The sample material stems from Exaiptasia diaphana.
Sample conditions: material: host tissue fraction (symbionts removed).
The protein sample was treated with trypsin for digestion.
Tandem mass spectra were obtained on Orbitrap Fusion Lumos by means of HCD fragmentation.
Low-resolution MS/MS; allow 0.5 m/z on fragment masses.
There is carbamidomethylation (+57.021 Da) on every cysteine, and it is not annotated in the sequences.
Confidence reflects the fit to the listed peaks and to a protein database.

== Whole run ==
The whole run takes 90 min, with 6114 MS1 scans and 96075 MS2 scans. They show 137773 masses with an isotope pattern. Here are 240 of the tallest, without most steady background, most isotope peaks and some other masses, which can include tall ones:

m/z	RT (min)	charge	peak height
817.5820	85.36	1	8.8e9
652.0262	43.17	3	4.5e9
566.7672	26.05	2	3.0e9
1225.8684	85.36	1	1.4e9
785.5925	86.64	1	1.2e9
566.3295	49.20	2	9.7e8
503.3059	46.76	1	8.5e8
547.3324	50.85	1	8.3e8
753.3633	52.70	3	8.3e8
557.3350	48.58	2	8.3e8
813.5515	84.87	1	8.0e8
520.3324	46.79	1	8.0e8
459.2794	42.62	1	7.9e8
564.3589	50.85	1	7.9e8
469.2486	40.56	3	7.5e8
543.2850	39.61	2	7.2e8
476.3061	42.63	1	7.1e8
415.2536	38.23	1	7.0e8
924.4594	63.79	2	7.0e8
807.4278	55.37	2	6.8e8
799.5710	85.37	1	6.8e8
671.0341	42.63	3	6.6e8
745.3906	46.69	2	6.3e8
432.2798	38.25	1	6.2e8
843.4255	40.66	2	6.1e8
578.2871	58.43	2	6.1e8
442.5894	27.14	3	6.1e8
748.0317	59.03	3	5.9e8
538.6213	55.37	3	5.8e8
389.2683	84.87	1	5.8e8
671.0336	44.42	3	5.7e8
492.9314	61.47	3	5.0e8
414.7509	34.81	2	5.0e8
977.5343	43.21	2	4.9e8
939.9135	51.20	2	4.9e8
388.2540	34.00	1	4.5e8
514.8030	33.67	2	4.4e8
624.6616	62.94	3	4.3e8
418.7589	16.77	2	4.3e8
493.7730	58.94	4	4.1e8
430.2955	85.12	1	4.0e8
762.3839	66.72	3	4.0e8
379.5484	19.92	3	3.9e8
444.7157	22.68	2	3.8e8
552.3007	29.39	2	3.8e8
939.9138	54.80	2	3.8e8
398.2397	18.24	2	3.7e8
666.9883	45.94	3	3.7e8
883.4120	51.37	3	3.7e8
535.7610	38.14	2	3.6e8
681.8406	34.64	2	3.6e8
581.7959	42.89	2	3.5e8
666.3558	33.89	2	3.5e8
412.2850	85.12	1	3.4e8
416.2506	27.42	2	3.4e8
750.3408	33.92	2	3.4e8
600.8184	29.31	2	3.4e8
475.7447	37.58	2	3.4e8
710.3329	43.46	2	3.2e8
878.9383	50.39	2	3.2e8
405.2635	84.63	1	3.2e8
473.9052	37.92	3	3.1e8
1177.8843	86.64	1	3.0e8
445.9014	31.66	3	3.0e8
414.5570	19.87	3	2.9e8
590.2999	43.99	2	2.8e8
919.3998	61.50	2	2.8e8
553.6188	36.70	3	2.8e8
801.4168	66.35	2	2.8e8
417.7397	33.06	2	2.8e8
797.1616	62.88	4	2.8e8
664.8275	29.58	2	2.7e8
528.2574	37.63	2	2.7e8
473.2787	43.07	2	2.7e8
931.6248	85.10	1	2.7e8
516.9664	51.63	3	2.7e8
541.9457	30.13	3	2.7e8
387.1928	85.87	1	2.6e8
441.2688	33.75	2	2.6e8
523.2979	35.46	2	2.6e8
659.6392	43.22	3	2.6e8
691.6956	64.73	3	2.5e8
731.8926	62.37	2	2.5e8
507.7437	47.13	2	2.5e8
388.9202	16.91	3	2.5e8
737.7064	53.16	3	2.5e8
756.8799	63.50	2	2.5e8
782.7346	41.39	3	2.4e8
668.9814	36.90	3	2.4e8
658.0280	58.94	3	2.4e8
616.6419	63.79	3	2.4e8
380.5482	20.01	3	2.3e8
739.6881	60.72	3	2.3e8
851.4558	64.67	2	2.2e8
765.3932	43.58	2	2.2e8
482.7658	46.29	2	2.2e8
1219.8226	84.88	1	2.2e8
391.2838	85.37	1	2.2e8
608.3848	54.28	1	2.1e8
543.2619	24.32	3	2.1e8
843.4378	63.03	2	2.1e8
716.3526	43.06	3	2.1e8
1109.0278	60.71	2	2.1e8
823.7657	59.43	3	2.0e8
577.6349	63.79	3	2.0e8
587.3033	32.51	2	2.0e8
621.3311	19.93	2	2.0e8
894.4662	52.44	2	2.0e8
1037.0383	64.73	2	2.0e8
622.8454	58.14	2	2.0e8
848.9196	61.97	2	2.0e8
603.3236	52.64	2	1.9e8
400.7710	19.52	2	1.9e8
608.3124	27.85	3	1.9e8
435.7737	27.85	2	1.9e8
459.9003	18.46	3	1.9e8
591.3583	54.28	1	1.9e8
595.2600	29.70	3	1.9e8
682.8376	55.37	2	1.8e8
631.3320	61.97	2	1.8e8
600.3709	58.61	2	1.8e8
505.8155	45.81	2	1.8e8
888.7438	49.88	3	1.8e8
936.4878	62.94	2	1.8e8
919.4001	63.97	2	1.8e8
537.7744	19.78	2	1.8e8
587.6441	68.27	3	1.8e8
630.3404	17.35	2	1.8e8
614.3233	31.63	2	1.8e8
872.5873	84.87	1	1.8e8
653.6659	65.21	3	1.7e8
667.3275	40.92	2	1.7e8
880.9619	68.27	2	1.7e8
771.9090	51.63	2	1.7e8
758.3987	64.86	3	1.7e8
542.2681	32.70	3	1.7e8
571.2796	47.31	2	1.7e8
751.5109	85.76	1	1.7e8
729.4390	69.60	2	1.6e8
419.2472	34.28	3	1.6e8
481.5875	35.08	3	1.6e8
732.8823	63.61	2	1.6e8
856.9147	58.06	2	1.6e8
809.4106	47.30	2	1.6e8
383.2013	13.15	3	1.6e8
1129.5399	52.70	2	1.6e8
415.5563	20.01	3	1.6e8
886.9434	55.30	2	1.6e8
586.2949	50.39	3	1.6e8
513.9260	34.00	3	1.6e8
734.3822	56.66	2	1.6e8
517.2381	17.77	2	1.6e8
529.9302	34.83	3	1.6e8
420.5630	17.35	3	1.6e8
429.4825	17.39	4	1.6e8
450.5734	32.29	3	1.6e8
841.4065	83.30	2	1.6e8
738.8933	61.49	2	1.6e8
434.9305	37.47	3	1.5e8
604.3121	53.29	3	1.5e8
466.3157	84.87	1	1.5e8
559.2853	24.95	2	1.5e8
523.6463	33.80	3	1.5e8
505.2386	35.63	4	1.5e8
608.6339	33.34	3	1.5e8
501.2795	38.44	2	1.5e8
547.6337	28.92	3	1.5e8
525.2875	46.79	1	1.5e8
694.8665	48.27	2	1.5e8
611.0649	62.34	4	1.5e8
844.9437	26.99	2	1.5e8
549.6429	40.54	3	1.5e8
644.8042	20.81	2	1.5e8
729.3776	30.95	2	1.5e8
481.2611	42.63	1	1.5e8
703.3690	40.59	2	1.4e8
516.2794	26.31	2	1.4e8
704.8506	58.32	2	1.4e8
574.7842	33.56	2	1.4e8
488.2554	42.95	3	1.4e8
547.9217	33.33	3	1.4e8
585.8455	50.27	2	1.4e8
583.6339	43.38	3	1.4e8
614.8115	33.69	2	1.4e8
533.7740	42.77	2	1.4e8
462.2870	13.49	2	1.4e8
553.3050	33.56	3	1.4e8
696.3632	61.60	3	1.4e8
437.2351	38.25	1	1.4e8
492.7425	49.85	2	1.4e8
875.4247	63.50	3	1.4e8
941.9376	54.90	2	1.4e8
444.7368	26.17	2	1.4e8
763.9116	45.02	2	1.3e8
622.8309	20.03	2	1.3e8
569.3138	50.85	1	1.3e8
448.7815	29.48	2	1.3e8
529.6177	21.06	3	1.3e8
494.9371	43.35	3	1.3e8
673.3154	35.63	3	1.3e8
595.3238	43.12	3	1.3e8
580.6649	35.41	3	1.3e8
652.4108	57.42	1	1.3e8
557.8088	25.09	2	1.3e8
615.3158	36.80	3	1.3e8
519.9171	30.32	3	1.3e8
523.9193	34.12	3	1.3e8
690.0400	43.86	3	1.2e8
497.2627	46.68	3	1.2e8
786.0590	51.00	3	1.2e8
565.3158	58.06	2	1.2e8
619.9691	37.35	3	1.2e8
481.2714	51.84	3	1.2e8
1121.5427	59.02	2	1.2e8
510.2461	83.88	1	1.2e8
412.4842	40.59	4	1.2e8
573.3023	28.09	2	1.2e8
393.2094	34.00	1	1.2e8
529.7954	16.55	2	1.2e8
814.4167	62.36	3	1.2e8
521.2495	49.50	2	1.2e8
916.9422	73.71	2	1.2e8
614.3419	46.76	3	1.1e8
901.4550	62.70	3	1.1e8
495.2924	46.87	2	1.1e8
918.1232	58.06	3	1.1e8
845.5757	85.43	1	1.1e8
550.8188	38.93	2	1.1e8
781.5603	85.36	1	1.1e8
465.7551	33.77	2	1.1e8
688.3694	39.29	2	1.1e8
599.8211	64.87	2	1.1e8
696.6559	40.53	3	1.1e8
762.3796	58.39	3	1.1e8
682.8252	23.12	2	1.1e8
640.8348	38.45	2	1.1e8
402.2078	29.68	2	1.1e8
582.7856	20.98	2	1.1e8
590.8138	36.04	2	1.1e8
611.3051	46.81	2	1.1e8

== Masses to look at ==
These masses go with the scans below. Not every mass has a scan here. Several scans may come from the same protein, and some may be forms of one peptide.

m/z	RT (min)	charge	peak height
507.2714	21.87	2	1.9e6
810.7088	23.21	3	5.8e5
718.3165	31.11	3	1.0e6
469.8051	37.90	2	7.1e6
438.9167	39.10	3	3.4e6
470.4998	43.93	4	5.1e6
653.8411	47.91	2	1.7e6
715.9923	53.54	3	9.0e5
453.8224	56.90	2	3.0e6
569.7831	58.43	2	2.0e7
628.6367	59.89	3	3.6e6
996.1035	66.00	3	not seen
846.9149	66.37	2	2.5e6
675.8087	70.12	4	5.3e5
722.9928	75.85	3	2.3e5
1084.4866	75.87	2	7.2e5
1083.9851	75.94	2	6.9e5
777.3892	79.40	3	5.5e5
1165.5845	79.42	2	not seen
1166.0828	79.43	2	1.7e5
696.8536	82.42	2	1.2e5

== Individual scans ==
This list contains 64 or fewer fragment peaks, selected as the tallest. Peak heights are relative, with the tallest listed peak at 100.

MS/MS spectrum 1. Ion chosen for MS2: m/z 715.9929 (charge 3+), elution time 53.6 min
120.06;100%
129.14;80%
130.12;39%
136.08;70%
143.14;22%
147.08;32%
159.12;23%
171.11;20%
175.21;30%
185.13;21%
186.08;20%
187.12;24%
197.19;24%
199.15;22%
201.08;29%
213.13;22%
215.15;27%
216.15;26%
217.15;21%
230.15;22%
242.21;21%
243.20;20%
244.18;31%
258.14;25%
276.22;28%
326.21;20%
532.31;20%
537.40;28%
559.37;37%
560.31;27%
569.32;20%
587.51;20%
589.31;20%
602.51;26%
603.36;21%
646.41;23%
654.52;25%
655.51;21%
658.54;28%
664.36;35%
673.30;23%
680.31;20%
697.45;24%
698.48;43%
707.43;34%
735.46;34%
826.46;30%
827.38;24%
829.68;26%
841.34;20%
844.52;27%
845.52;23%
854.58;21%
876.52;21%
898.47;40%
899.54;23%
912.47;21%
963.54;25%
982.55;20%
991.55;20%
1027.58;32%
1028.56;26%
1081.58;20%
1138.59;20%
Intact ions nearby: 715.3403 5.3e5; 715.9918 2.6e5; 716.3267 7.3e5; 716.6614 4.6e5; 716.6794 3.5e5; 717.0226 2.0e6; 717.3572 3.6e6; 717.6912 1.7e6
Ions assigned: 120.06 F immonium, 129.14 y1-H2O+, 136.08 Y immonium, 898.47 y7+, 559.37 b5+, 664.36 y5+, 735.46 y6+, 1027.58 y8+, 147.08 y1+, 244.18 b2+, 826.46 b8-H2O+, 276.22 y2+, 844.52 b8+, 1028.56 y8+ iso1, 697.45 b12-H2O++, 646.41 b6+, 899.54 y7+ iso1, 532.31 y4-NH3+, 991.55 b9+, 1138.59 y9-NH3+
Proposed peptide: KDDSISPTFQEYADCLEK
Confidence: near certain

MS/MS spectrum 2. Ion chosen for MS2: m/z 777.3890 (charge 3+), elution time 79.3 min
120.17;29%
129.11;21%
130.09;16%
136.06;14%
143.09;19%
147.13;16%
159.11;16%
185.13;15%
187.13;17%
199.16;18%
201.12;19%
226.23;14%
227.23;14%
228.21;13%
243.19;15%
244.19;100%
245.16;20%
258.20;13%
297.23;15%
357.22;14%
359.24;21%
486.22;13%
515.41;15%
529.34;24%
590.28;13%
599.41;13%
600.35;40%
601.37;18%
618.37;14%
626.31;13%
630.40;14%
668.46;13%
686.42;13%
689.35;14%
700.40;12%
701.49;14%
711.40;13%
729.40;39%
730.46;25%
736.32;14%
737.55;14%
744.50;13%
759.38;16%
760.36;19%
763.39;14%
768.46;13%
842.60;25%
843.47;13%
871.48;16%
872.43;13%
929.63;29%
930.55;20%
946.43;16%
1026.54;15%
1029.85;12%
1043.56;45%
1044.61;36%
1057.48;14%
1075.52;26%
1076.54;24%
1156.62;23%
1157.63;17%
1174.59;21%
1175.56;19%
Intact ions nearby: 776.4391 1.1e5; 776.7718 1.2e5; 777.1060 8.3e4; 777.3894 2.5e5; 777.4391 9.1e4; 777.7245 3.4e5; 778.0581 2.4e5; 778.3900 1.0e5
Ions assigned: 244.19 y2+, 1043.56 y10+, 600.35 y6+, 729.40 y7+, 1044.61 y10+ iso1, 929.63 y9+, 1075.52 b11+, 842.60 y8+, 529.34 y5+, 1156.62 y11+, 359.24 y3+, 129.11 y1-H2O+, 1174.59 b12+, 930.55 y9+ iso1, 1175.56 b12+ iso1, 143.09 a2+, 601.37 y6+ iso1, 1157.63 y11+ iso1, 147.13 y1+, 871.48 b9-H2O+, 946.43 b10+, 1026.54 y10-NH3+, 689.35 b7+, 226.23 y2-H2O+, 701.49 b14++, 1057.48 b11-H2O+, 618.37 b6+, 843.47 y8+ iso1, 711.40 y7-H2O+, 590.28 a6+
Proposed peptide: GIGTECASIGEVINSLEAGIDPK
Confidence: near certain

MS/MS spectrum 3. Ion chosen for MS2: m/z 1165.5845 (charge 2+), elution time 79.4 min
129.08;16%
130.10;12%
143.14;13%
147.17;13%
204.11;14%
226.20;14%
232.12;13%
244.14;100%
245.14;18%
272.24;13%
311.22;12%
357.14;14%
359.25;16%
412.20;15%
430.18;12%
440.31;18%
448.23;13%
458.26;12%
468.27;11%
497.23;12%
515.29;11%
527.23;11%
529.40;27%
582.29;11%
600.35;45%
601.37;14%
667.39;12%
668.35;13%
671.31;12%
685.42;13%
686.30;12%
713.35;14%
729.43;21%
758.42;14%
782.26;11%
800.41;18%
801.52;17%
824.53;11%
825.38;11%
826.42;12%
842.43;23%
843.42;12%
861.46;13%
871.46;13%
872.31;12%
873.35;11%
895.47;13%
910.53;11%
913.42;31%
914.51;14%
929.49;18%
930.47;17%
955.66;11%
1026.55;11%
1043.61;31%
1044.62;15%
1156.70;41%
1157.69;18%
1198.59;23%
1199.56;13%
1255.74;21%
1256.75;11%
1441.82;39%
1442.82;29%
Same neutral mass as scan 2, in a different charge state and at about the same time. Recurring here: that scan's y2+, y3+, y5+, y6+, y7+, y8+, y9+ and y10+.
Ions assigned: 244.14 y2+, 600.35 y6+, 1441.82 y14+, 1043.61 y10+, 1442.82 y14+ iso1, 529.40 y5+, 842.43 y8+, 1255.74 y12+, 729.43 y7+, 440.31 b5-H2O+, 929.49 y9+, 129.08 y1-H2O+, 359.25 y3+, 1044.62 y10+ iso1, 226.20 y2-H2O+, 758.42 b8-H2O+, 601.37 y6+ iso1, 143.14 a2+, 871.46 b9-H2O+, 147.17 y1+, 861.46 a9+, 430.18 a5+, 311.22 b4-H2O+, 843.42 y8+ iso1, 671.31 b7-H2O+, 458.26 b5+, 1026.55 y10-NH3+, 1256.75 y12+ iso1, 824.53 y8-H2O+
Proposed peptide: GIGTECASIGEVINSLEAGIDPK
Confidence: near certain

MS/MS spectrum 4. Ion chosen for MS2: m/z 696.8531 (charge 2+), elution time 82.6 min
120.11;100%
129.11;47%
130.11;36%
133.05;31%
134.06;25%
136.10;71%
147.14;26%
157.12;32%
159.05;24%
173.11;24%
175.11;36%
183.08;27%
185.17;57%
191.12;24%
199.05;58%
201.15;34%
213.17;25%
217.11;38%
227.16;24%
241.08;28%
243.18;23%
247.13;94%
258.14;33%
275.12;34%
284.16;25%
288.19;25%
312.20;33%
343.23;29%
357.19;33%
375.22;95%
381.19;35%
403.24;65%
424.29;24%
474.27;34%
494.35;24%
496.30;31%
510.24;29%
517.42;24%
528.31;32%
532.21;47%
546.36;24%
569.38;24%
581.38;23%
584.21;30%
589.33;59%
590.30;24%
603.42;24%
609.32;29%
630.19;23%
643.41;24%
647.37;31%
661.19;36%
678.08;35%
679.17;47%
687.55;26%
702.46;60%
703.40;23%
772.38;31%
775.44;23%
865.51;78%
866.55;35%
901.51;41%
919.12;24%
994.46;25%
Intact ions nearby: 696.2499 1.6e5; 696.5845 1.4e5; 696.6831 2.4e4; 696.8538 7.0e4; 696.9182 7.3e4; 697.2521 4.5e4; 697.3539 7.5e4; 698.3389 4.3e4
Ions assigned: 865.51 y7+, 136.10 Y immonium, 702.46 y6+, 589.33 y5+, 199.05 b2+, 175.11 y1+, 381.19 b4-H2O+, 866.55 y7+ iso1, 474.27 y4+, 312.20 b3+, 528.31 b5+, 157.12 y1-H2O+, 510.24 b5-H2O+, 284.16 a3+, 288.19 y2+, 994.46 y8+, 590.30 y5+ iso1, 703.40 y6+ iso1
Proposed peptide: (-17.03)-QSISEYLDSVLR
Confidence: near certain

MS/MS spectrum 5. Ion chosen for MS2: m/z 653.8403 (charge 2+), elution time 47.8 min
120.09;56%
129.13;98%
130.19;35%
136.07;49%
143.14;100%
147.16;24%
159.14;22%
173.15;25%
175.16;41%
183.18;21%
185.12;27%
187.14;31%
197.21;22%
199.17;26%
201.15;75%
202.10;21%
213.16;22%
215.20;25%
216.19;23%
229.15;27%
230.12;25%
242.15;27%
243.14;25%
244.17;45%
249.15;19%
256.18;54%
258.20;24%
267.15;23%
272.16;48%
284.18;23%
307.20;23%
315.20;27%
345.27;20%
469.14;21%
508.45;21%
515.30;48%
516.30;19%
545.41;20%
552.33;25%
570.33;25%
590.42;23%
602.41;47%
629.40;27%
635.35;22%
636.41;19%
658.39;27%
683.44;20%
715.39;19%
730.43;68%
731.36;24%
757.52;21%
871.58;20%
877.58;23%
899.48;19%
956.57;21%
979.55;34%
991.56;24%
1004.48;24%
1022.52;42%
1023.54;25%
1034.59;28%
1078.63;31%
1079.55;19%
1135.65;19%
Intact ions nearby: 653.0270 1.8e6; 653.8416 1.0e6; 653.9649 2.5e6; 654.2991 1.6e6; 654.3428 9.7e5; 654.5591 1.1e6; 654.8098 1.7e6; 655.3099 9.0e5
Ions assigned: 201.15 a2+, 730.43 y7+, 120.09 F immonium, 602.41 y6+, 175.16 y1+, 1078.63 y10+, 229.15 b2+, 991.56 y9+, 731.36 y7+ iso1, 877.58 y8+, 545.41 y5+, 345.27 y3+, 1079.55 y10+ iso1
Proposed peptide: DISNFQGTVGLR
Confidence: near certain

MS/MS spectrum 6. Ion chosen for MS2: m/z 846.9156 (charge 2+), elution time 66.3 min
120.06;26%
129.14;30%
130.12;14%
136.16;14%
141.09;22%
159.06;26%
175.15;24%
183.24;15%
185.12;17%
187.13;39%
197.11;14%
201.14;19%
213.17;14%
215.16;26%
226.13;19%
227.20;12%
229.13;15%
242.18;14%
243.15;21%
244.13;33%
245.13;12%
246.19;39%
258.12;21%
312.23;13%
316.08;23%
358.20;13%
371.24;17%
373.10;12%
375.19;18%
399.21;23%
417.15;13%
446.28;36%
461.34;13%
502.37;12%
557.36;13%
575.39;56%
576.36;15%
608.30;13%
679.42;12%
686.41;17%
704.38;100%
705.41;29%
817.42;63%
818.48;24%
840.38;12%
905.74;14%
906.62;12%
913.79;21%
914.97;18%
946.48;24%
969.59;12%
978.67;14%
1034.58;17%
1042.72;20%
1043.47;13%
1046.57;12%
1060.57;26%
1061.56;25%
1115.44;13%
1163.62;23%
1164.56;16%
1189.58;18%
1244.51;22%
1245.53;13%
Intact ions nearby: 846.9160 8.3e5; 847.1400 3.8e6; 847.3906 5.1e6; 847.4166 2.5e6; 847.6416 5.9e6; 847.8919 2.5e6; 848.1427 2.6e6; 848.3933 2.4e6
Ions assigned: 187.13 b2+, 129.14 y1-H2O+, 120.06 F immonium, 399.21 b4-H2O+, 316.08 b3+, 1163.62 y10+, 258.12 y3-NH3+, 201.14 y2-NH3+, 1034.58 y9+, 1164.56 y10+ iso1, 461.34 y4+, 608.30 y5+, 417.15 b4+, 502.37 a5+, 679.42 y6+
Proposed peptide: DAETIEQNLAFWGAK
Confidence: near certain

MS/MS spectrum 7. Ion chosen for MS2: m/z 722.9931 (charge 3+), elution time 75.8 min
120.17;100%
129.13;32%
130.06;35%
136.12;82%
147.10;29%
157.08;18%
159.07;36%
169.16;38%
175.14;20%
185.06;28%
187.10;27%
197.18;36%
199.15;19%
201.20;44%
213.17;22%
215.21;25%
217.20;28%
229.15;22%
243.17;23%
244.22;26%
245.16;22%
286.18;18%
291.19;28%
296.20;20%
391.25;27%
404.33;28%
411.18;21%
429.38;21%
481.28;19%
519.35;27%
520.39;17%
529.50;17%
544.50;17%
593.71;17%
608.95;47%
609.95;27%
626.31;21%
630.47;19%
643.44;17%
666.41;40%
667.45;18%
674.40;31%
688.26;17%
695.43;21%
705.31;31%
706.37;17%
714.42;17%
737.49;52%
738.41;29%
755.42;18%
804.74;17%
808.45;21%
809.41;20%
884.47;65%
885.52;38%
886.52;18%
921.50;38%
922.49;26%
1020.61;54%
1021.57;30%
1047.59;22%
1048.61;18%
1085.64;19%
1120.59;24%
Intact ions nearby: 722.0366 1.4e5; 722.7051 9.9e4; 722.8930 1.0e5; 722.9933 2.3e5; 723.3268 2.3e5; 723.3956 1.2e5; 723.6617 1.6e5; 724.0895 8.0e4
Ions assigned: 120.17 F immonium, 136.12 Y immonium, 884.47 y8+, 737.49 y7+, 666.41 y6+, 885.52 y8+ iso1, 159.07 W immonium, 129.13 y1-H2O+, 147.10 y1+, 738.41 y7+ iso1, 217.20 y2-NH3+, 404.33 y4+, 291.19 y3+, 519.35 y5+, 1120.59 b9+, 213.17 b2-H2O+, 1047.59 y9+, 667.45 y6+ iso1, 1048.61 y9+ iso1
Proposed peptide: ETESPFWNEYFAFDIGSK
Confidence: near certain

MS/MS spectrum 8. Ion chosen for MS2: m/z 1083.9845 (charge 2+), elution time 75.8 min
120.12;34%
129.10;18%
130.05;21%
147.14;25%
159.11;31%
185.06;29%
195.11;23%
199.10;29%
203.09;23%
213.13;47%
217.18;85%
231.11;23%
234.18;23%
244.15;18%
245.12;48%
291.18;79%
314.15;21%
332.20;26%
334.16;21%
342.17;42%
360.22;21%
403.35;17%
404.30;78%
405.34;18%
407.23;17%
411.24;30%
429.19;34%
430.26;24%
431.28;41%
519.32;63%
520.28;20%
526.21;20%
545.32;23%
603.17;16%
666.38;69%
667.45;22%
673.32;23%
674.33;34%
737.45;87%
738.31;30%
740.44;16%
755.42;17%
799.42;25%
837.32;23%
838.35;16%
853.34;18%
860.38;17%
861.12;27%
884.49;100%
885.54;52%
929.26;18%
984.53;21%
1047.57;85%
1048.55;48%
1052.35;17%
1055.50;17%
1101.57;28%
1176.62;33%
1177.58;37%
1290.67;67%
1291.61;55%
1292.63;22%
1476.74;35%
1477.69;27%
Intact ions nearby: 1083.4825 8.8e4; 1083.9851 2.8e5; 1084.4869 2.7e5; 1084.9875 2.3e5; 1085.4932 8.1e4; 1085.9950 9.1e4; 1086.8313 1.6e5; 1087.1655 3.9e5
The same neutral mass as scan 7, at another charge and at about the same time. The peaks in common include scan 7's y1+, y3+, y4+, y5+, y6+, y7+, y8+ and y9+.
Ions assigned: 884.49 y8+, 737.45 y7+, 1047.57 y9+, 217.18 y2-NH3+, 291.18 y3+, 404.30 y4+, 666.38 y6+, 1290.67 y11+, 519.32 y5+, 1291.61 y11+ iso1, 885.54 y8+ iso1, 1048.55 y9+ iso1, 213.13 b2-H2O+, 342.17 b3-H2O+, 1476.74 y12+, 429.19 b4-H2O+, 120.12 F immonium, 1176.62 y10+, 159.11 W immonium, 738.31 y7+ iso1, 861.12 y14++, 1477.69 y12+ iso1, 332.20 a3+, 147.14 y1+, 203.09 a2+, 673.32 b6-H2O+, 234.18 y2+, 231.11 b2+, 667.45 y6+ iso1, 360.22 b3+, 130.05 y1-NH3+, 526.21 b5-H2O+, 520.28 y5+ iso1, 129.10 y1-H2O+, 405.34 y4+ iso1
Proposed peptide: ETESPFWNEYFAFDIGSK
Confidence: near certain

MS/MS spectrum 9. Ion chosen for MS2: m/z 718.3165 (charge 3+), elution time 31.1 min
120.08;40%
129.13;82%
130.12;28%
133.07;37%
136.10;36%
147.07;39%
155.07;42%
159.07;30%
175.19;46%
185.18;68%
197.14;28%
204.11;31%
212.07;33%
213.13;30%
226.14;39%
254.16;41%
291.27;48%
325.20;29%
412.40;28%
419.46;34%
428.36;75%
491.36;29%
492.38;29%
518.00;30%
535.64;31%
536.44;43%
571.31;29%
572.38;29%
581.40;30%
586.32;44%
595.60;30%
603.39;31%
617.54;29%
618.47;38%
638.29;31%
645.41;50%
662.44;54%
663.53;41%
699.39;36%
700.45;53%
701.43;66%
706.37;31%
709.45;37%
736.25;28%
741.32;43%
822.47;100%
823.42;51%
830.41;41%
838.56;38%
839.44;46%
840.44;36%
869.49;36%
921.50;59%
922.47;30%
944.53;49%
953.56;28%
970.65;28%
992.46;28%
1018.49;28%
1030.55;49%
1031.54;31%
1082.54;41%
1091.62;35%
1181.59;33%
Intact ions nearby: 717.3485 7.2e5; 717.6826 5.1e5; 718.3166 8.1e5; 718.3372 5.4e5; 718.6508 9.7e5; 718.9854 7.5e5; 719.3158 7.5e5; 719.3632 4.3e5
Ions assigned: 822.47 y8+, 129.13 y1-H2O+, 921.50 y9+, 662.44 y7+, 823.42 y8+ iso1, 291.27 y3+, 120.08 F immonium, 147.07 y1+, 869.49 b8-H2O+, 699.39 b6+, 204.11 y2+, 922.47 y9+ iso1, 581.40 b10++, 491.36 y5+
Proposed peptide: AVHFDESTNCAVCGNSISGK
Confidence: near certain

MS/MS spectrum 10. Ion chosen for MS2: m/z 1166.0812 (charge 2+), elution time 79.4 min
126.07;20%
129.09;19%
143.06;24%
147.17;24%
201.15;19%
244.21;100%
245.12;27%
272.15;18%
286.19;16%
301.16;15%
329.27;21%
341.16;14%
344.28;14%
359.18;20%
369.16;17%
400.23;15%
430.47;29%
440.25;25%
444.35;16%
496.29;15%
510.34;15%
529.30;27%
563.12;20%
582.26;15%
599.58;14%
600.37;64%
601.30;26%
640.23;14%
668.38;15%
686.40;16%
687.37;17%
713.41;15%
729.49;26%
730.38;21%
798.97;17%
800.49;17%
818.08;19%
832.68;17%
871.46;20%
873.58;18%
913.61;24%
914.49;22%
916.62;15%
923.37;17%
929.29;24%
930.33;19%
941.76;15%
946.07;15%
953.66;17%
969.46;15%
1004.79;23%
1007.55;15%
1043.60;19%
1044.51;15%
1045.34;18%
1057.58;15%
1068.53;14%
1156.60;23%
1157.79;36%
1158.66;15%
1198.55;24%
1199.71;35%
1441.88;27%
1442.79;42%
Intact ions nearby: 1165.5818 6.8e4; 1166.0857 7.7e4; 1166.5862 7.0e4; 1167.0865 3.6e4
Ions assigned: 244.21 y2+, 600.37 y6+, 1441.88 y14+, 529.30 y5+, 729.49 y7+, 601.30 y6+ iso1, 440.25 b5-H2O+, 147.17 y1+, 143.06 a2+, 329.27 b4+, 871.46 b9-H2O+, 359.18 y3+, 129.09 y1-H2O+, 1043.60 y10+, 301.16 a4+, 1057.58 b11-H2O+, 1044.51 y10+ iso1, 341.16 y3-H2O+
Proposed peptide: GIGTECASIGEVINSLEAGIDPK isolated at M+1
Confidence: near certain

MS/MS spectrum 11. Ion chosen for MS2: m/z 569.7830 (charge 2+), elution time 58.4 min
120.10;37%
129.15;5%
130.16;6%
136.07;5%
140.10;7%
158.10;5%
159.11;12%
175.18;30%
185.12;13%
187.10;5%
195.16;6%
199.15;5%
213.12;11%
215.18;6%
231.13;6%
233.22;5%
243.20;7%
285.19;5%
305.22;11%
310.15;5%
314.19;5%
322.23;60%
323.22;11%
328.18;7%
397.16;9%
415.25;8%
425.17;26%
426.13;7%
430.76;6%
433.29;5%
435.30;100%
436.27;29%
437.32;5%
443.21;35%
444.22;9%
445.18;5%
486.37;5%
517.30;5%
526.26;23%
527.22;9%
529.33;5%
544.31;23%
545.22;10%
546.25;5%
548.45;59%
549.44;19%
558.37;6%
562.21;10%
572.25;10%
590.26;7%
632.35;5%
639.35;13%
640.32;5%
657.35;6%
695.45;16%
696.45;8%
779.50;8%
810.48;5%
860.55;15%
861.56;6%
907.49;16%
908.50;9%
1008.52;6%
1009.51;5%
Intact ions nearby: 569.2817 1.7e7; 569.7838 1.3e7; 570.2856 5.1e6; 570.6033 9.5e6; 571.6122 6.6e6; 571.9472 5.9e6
Ions assigned: -
Proposed peptide: not identified

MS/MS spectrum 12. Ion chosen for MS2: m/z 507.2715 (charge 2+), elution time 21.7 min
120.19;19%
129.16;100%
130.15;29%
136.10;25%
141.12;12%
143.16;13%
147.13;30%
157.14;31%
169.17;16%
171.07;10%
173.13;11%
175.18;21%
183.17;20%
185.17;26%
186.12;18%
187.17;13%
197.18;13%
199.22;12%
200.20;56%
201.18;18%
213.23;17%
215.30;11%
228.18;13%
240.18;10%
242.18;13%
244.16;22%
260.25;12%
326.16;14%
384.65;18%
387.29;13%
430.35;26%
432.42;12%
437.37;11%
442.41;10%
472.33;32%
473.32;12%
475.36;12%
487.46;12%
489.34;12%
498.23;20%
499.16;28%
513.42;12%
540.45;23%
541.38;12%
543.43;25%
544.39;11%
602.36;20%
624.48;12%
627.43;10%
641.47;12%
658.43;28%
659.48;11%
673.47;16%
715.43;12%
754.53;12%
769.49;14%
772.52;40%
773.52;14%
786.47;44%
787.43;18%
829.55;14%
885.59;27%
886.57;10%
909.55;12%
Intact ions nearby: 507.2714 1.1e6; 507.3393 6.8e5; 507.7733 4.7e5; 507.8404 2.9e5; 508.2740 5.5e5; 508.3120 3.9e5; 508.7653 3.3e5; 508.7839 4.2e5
Ions assigned: 157.14 y1-H2O+, 430.35 y4+, 175.18 y1+, 498.23 precursor-H2O++, 602.36 y6+, 169.17 b2-NH3+, 715.43 y7+, 641.47 b7+, 487.46 y5+
Proposed peptide: GQLLDGGTPR
Confidence: very likely
Could also be: NIQDLPASR (long shot)

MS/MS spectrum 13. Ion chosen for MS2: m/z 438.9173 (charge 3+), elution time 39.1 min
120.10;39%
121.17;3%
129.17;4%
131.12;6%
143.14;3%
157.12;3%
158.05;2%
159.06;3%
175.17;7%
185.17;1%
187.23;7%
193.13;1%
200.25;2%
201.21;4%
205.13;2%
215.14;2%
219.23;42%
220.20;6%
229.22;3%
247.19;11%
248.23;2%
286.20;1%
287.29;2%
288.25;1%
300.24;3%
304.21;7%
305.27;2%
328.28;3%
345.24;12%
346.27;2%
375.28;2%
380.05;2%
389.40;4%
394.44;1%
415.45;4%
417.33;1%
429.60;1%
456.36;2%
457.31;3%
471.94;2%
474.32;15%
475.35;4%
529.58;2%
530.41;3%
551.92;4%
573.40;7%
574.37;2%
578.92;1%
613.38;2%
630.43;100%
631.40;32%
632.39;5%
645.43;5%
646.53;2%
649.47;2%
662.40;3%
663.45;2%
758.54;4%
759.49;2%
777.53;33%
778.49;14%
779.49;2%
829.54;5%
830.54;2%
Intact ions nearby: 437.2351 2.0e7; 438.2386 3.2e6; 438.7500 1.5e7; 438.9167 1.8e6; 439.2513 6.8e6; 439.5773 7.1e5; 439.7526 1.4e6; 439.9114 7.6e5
Ions assigned: 345.24 a4+, 175.17 y1+, 131.12 a2+, 645.43 y5+, 829.54 y7+, 415.45 y7++, 758.54 y6+, 159.06 b2+, 157.12 y1-H2O+, 530.41 y4+, 830.54 y7+ iso1, 529.58 y9++, 646.53 y5+ iso1
Proposed peptide: SAVDLALDINKR
Confidence: very likely

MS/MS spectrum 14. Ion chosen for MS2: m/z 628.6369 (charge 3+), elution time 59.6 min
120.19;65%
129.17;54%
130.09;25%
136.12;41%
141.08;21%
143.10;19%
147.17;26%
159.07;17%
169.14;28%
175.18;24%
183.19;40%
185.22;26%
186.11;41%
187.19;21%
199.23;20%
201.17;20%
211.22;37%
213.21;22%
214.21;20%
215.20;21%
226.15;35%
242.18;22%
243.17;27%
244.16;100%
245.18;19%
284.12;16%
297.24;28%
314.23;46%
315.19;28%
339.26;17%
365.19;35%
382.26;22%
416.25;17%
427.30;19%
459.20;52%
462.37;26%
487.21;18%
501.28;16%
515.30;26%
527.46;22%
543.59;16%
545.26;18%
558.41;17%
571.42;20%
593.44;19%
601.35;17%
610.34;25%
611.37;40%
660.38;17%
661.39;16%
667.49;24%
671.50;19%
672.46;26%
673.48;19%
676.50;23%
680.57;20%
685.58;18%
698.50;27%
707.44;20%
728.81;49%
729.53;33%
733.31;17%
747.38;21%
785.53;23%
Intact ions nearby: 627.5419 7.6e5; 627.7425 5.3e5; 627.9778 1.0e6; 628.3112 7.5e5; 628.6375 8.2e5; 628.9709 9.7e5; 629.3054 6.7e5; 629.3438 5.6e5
Ions assigned: -
Proposed peptide: not identified

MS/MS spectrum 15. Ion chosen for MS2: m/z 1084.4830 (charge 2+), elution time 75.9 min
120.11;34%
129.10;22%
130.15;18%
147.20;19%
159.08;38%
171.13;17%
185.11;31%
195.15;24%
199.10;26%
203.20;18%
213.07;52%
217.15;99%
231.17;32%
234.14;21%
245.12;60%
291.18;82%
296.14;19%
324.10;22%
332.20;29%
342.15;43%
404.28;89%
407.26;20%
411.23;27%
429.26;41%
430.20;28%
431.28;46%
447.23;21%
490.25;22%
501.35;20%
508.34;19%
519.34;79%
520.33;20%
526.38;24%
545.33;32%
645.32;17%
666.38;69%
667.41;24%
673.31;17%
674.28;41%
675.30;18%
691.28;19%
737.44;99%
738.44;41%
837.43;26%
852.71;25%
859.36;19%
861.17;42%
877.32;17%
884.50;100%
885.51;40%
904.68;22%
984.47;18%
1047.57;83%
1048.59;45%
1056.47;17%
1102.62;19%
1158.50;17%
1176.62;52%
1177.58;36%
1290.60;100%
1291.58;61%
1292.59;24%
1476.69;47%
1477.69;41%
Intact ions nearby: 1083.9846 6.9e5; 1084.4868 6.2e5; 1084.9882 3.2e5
Ions assigned: 884.50 y8+, 1290.60 y11+, 217.15 y2-NH3+, 737.44 y7+, 404.28 y4+, 1047.57 y9+, 291.18 y3+, 519.34 y5+, 666.38 y6+, 1291.58 y11+ iso1, 1176.62 y10+, 213.07 b2-H2O+, 1476.69 y12+, 1048.59 y9+ iso1, 342.15 b3-H2O+, 861.17 y14++, 1477.69 y12+ iso1, 429.26 b4-H2O+, 738.44 y7+ iso1, 885.51 y8+ iso1, 159.08 W immonium, 1177.58 y10+ iso1, 120.11 F immonium, 231.17 b2+, 332.20 a3+, 526.38 b5-H2O+, 667.41 y6+ iso1, 129.10 y1-H2O+, 904.68 y15++, 234.14 y2+, 447.23 b4+, 520.33 y5+ iso1, 501.35 y5-H2O+, 691.28 b6+, 859.36 b7-H2O+, 147.20 y1+, 203.20 a2+, 673.31 b6-H2O+, 877.32 b7+, 1158.50 y10-H2O+
Proposed peptide: ETESPFWNEYFAFDIGSK isolated at M+1
Confidence: very likely
Could also be: ETESPFWN(+0.98)EYFAFDIGSK (long shot)

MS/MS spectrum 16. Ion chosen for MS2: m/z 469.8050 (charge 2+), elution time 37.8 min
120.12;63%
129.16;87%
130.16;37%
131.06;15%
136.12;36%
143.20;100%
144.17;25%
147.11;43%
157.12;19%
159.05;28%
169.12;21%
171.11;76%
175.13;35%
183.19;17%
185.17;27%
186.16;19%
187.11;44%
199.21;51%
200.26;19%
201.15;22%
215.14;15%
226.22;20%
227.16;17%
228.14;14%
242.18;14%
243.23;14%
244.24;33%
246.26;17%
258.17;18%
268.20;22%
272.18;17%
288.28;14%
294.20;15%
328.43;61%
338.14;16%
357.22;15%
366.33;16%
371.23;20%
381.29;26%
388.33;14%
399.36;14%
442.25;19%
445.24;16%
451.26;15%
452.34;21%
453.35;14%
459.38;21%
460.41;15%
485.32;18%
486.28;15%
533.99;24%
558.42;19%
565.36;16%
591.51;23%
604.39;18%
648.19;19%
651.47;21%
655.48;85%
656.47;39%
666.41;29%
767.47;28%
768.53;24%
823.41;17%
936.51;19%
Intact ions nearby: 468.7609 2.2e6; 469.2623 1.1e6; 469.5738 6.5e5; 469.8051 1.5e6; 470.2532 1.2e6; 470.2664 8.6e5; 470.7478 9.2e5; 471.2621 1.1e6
Ions assigned: 143.20 a2+, 129.16 y1-H2O+, 655.48 y6+, 171.11 b2+, 328.43 y6++, 147.11 y1+, 656.47 y6+ iso1, 381.29 b4+, 768.53 y7+, 459.38 y4+, 371.23 y3-NH3+, 442.25 y4-NH3+, 558.42 y5+, 258.17 y2-NH3+, 388.33 y3+
Proposed peptide: VALPVALQK
Confidence: near certain

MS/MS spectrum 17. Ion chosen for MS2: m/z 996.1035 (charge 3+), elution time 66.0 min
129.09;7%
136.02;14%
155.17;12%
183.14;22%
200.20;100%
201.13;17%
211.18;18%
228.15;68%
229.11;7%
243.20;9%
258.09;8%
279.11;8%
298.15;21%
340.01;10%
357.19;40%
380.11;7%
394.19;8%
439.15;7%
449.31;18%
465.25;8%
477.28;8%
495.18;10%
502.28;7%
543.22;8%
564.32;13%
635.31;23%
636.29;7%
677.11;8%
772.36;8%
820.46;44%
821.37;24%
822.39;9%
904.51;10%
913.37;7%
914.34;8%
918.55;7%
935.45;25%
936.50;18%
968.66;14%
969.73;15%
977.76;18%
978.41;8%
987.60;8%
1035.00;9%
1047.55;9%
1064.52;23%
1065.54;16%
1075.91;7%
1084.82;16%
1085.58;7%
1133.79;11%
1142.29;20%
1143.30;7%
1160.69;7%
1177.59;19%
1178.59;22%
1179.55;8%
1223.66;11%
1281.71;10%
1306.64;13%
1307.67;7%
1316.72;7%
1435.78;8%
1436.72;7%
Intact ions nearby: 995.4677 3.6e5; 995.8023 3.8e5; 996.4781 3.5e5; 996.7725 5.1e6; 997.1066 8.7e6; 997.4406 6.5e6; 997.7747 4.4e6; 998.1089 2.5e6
Ions assigned: -
Proposed peptide: unassigned

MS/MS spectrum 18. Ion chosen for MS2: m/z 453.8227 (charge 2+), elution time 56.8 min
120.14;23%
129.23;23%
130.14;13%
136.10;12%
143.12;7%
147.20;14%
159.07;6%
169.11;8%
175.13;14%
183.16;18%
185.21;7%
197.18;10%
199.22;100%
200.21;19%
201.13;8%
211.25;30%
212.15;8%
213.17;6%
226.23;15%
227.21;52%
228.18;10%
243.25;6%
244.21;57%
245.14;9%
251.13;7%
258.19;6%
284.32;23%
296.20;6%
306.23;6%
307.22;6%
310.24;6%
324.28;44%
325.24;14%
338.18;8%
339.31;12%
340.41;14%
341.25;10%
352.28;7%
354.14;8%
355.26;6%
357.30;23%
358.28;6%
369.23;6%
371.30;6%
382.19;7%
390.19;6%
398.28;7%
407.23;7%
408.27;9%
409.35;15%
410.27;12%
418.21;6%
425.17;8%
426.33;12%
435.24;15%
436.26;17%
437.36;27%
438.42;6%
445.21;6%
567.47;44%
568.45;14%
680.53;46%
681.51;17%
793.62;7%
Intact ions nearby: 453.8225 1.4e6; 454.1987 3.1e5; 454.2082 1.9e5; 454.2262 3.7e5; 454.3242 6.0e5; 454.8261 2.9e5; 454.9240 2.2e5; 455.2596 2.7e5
Ions assigned: 199.22 a2+, 244.21 y2+, 227.21 b2+, 680.53 y6+, 567.47 y5+, 437.36 b4+, 284.32 y5++, 357.30 y3+, 129.23 y1-H2O+, 681.51 y6+ iso1, 226.23 y2-H2O+, 409.35 a4+, 568.45 y5+ iso1, 340.41 b3+, 147.20 y1+, 339.31 y3-H2O+, 793.62 y7+, 358.28 y3+ iso1, 438.42 b4+ iso1
Proposed peptide: LILPILPK
Confidence: near certain

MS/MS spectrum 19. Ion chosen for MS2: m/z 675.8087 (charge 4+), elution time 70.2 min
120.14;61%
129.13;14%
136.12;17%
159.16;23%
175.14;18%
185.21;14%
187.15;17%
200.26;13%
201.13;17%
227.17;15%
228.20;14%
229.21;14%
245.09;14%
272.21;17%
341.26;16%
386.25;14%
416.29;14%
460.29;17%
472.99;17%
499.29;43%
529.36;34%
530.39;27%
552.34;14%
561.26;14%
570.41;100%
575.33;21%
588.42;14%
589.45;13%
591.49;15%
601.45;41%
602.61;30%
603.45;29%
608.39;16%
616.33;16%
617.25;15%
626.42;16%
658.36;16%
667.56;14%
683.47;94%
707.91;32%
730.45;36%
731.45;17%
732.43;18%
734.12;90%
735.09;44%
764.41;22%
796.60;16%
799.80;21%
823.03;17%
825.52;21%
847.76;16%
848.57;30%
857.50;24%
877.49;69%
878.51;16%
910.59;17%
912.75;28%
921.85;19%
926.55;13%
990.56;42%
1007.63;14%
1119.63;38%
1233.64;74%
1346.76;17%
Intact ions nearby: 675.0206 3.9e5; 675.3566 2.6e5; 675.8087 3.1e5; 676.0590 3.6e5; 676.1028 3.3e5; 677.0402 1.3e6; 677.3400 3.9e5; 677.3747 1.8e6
Ions assigned: 734.12 b12++, 877.49 y7+, 120.14 F immonium, 601.45 y5+, 730.45 y6+, 529.36 b9++, 912.75 b15++, 175.14 y1+, 472.99 b8++, 731.45 y6+ iso1, 878.51 y7+ iso1, 616.33 b5+, 667.56 b11-H2O++, 416.29 y3+
Proposed peptide: HDEPHPCALFFDLDEFEANLQR
Confidence: near certain

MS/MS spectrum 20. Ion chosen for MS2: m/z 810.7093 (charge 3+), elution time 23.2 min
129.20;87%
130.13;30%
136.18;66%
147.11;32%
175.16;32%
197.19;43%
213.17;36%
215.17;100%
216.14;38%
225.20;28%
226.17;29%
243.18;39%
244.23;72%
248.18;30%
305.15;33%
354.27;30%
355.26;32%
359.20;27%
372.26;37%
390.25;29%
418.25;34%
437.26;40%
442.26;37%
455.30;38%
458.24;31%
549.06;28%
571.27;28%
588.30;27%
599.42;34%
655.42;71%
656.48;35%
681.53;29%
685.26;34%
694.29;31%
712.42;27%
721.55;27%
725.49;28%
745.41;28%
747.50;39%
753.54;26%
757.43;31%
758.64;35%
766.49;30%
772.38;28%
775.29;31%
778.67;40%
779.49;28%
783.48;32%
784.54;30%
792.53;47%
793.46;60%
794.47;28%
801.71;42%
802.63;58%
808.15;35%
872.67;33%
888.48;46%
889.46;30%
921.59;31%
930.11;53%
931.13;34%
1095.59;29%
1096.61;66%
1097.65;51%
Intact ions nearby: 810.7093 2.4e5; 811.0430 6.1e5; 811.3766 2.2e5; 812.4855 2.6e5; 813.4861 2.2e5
Ions assigned: 215.17 a2+, 244.23 y2+, 655.42 y6+, 1096.61 y10+, 930.11 y17++, 1097.65 y10+ iso1, 888.48 b16++, 243.18 b2+, 455.30 b4-H2O+, 372.26 y3+ or b3+, 656.48 y6+ iso1, 808.15 y15++, 872.67 y16++, 783.48 y7+, 147.11 y1+, 354.27 y3-H2O+, 226.17 y2-H2O+, 549.06 y10++, 225.20 b2-H2O+
Proposed peptide: ELETVDENTESSPSEKPADQPK
Confidence: very likely

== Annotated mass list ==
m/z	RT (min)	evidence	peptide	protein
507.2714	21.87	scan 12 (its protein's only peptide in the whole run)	GQLLDGGTPR	receptor protein-tyrosine kinase (A0A913YLY3) (rests on one peptide)
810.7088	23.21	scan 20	ELETVDENTESSPSEKPADQPK	Uncharacterized protein (A0A913WZX2)
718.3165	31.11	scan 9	AVHFDESTNCAVCGNSISGK	Uncharacterized protein (A0A913WZX2)
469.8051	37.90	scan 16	VALPVALQK	Orn/DAP/Arg decarboxylase 2 N-terminal domain-containing protein (A0A913XHZ9)
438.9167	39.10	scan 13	SAVDLALDINKR	Orn/DAP/Arg decarboxylase 2 N-terminal domain-containing protein (A0A913XHZ9)
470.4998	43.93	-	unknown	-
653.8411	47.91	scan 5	DISNFQGTVGLR	Orn/DAP/Arg decarboxylase 2 N-terminal domain-containing protein (A0A913XHZ9)
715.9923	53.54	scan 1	KDDSISPTFQEYADCLEK	Orn/DAP/Arg decarboxylase 2 N-terminal domain-containing protein (A0A913XHZ9)
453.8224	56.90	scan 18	LILPILPK	Uncharacterized protein (A0A913WZX2)
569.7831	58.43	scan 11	unknown	-
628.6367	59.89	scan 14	unknown	-
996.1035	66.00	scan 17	unknown	-
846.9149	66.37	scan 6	DAETIEQNLAFWGAK	Orn/DAP/Arg decarboxylase 2 N-terminal domain-containing protein (A0A913XHZ9)
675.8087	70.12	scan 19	HDEPHPCALFFDLDEFEANLQR	Orn/DAP/Arg decarboxylase 2 N-terminal domain-containing protein (A0A913XHZ9)
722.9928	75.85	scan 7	ETESPFWNEYFAFDIGSK	Uncharacterized protein (A0A913WZX2)
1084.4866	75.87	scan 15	ETESPFWNEYFAFDIGSK isolated at M+1	Uncharacterized protein (A0A913WZX2)
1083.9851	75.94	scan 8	ETESPFWNEYFAFDIGSK	Uncharacterized protein (A0A913WZX2)
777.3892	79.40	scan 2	GIGTECASIGEVINSLEAGIDPK	Orn/DAP/Arg decarboxylase 2 N-terminal domain-containing protein (A0A913XHZ9)
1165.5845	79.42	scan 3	GIGTECASIGEVINSLEAGIDPK	Orn/DAP/Arg decarboxylase 2 N-terminal domain-containing protein (A0A913XHZ9)
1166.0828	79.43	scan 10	GIGTECASIGEVINSLEAGIDPK isolated at M+1	Orn/DAP/Arg decarboxylase 2 N-terminal domain-containing protein (A0A913XHZ9)
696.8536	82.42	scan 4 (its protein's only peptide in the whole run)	(-17.03)-QSISEYLDSVLR	RZ-type domain-containing protein (A0A913Z053) (rests on one peptide)

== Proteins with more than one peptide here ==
- Scans 1, 2, 3, 5, 6, 10, 13, 16 and 19: 7 peptides of Orn/DAP/Arg decarboxylase 2 N-terminal domain-containing protein (A0A913XHZ9). These scans cover residues 26-34, 47-68, 99-121, 162-173, 240-251, 271-288 and 447-461 of its 477 residues.
- Scans 7, 8, 9, 15, 18 and 20: 4 peptides of Uncharacterized protein (A0A913WZX2). These scans cover residues 332-349, 402-409, 1009-1030 and 1145-1164 of its 1210 residues.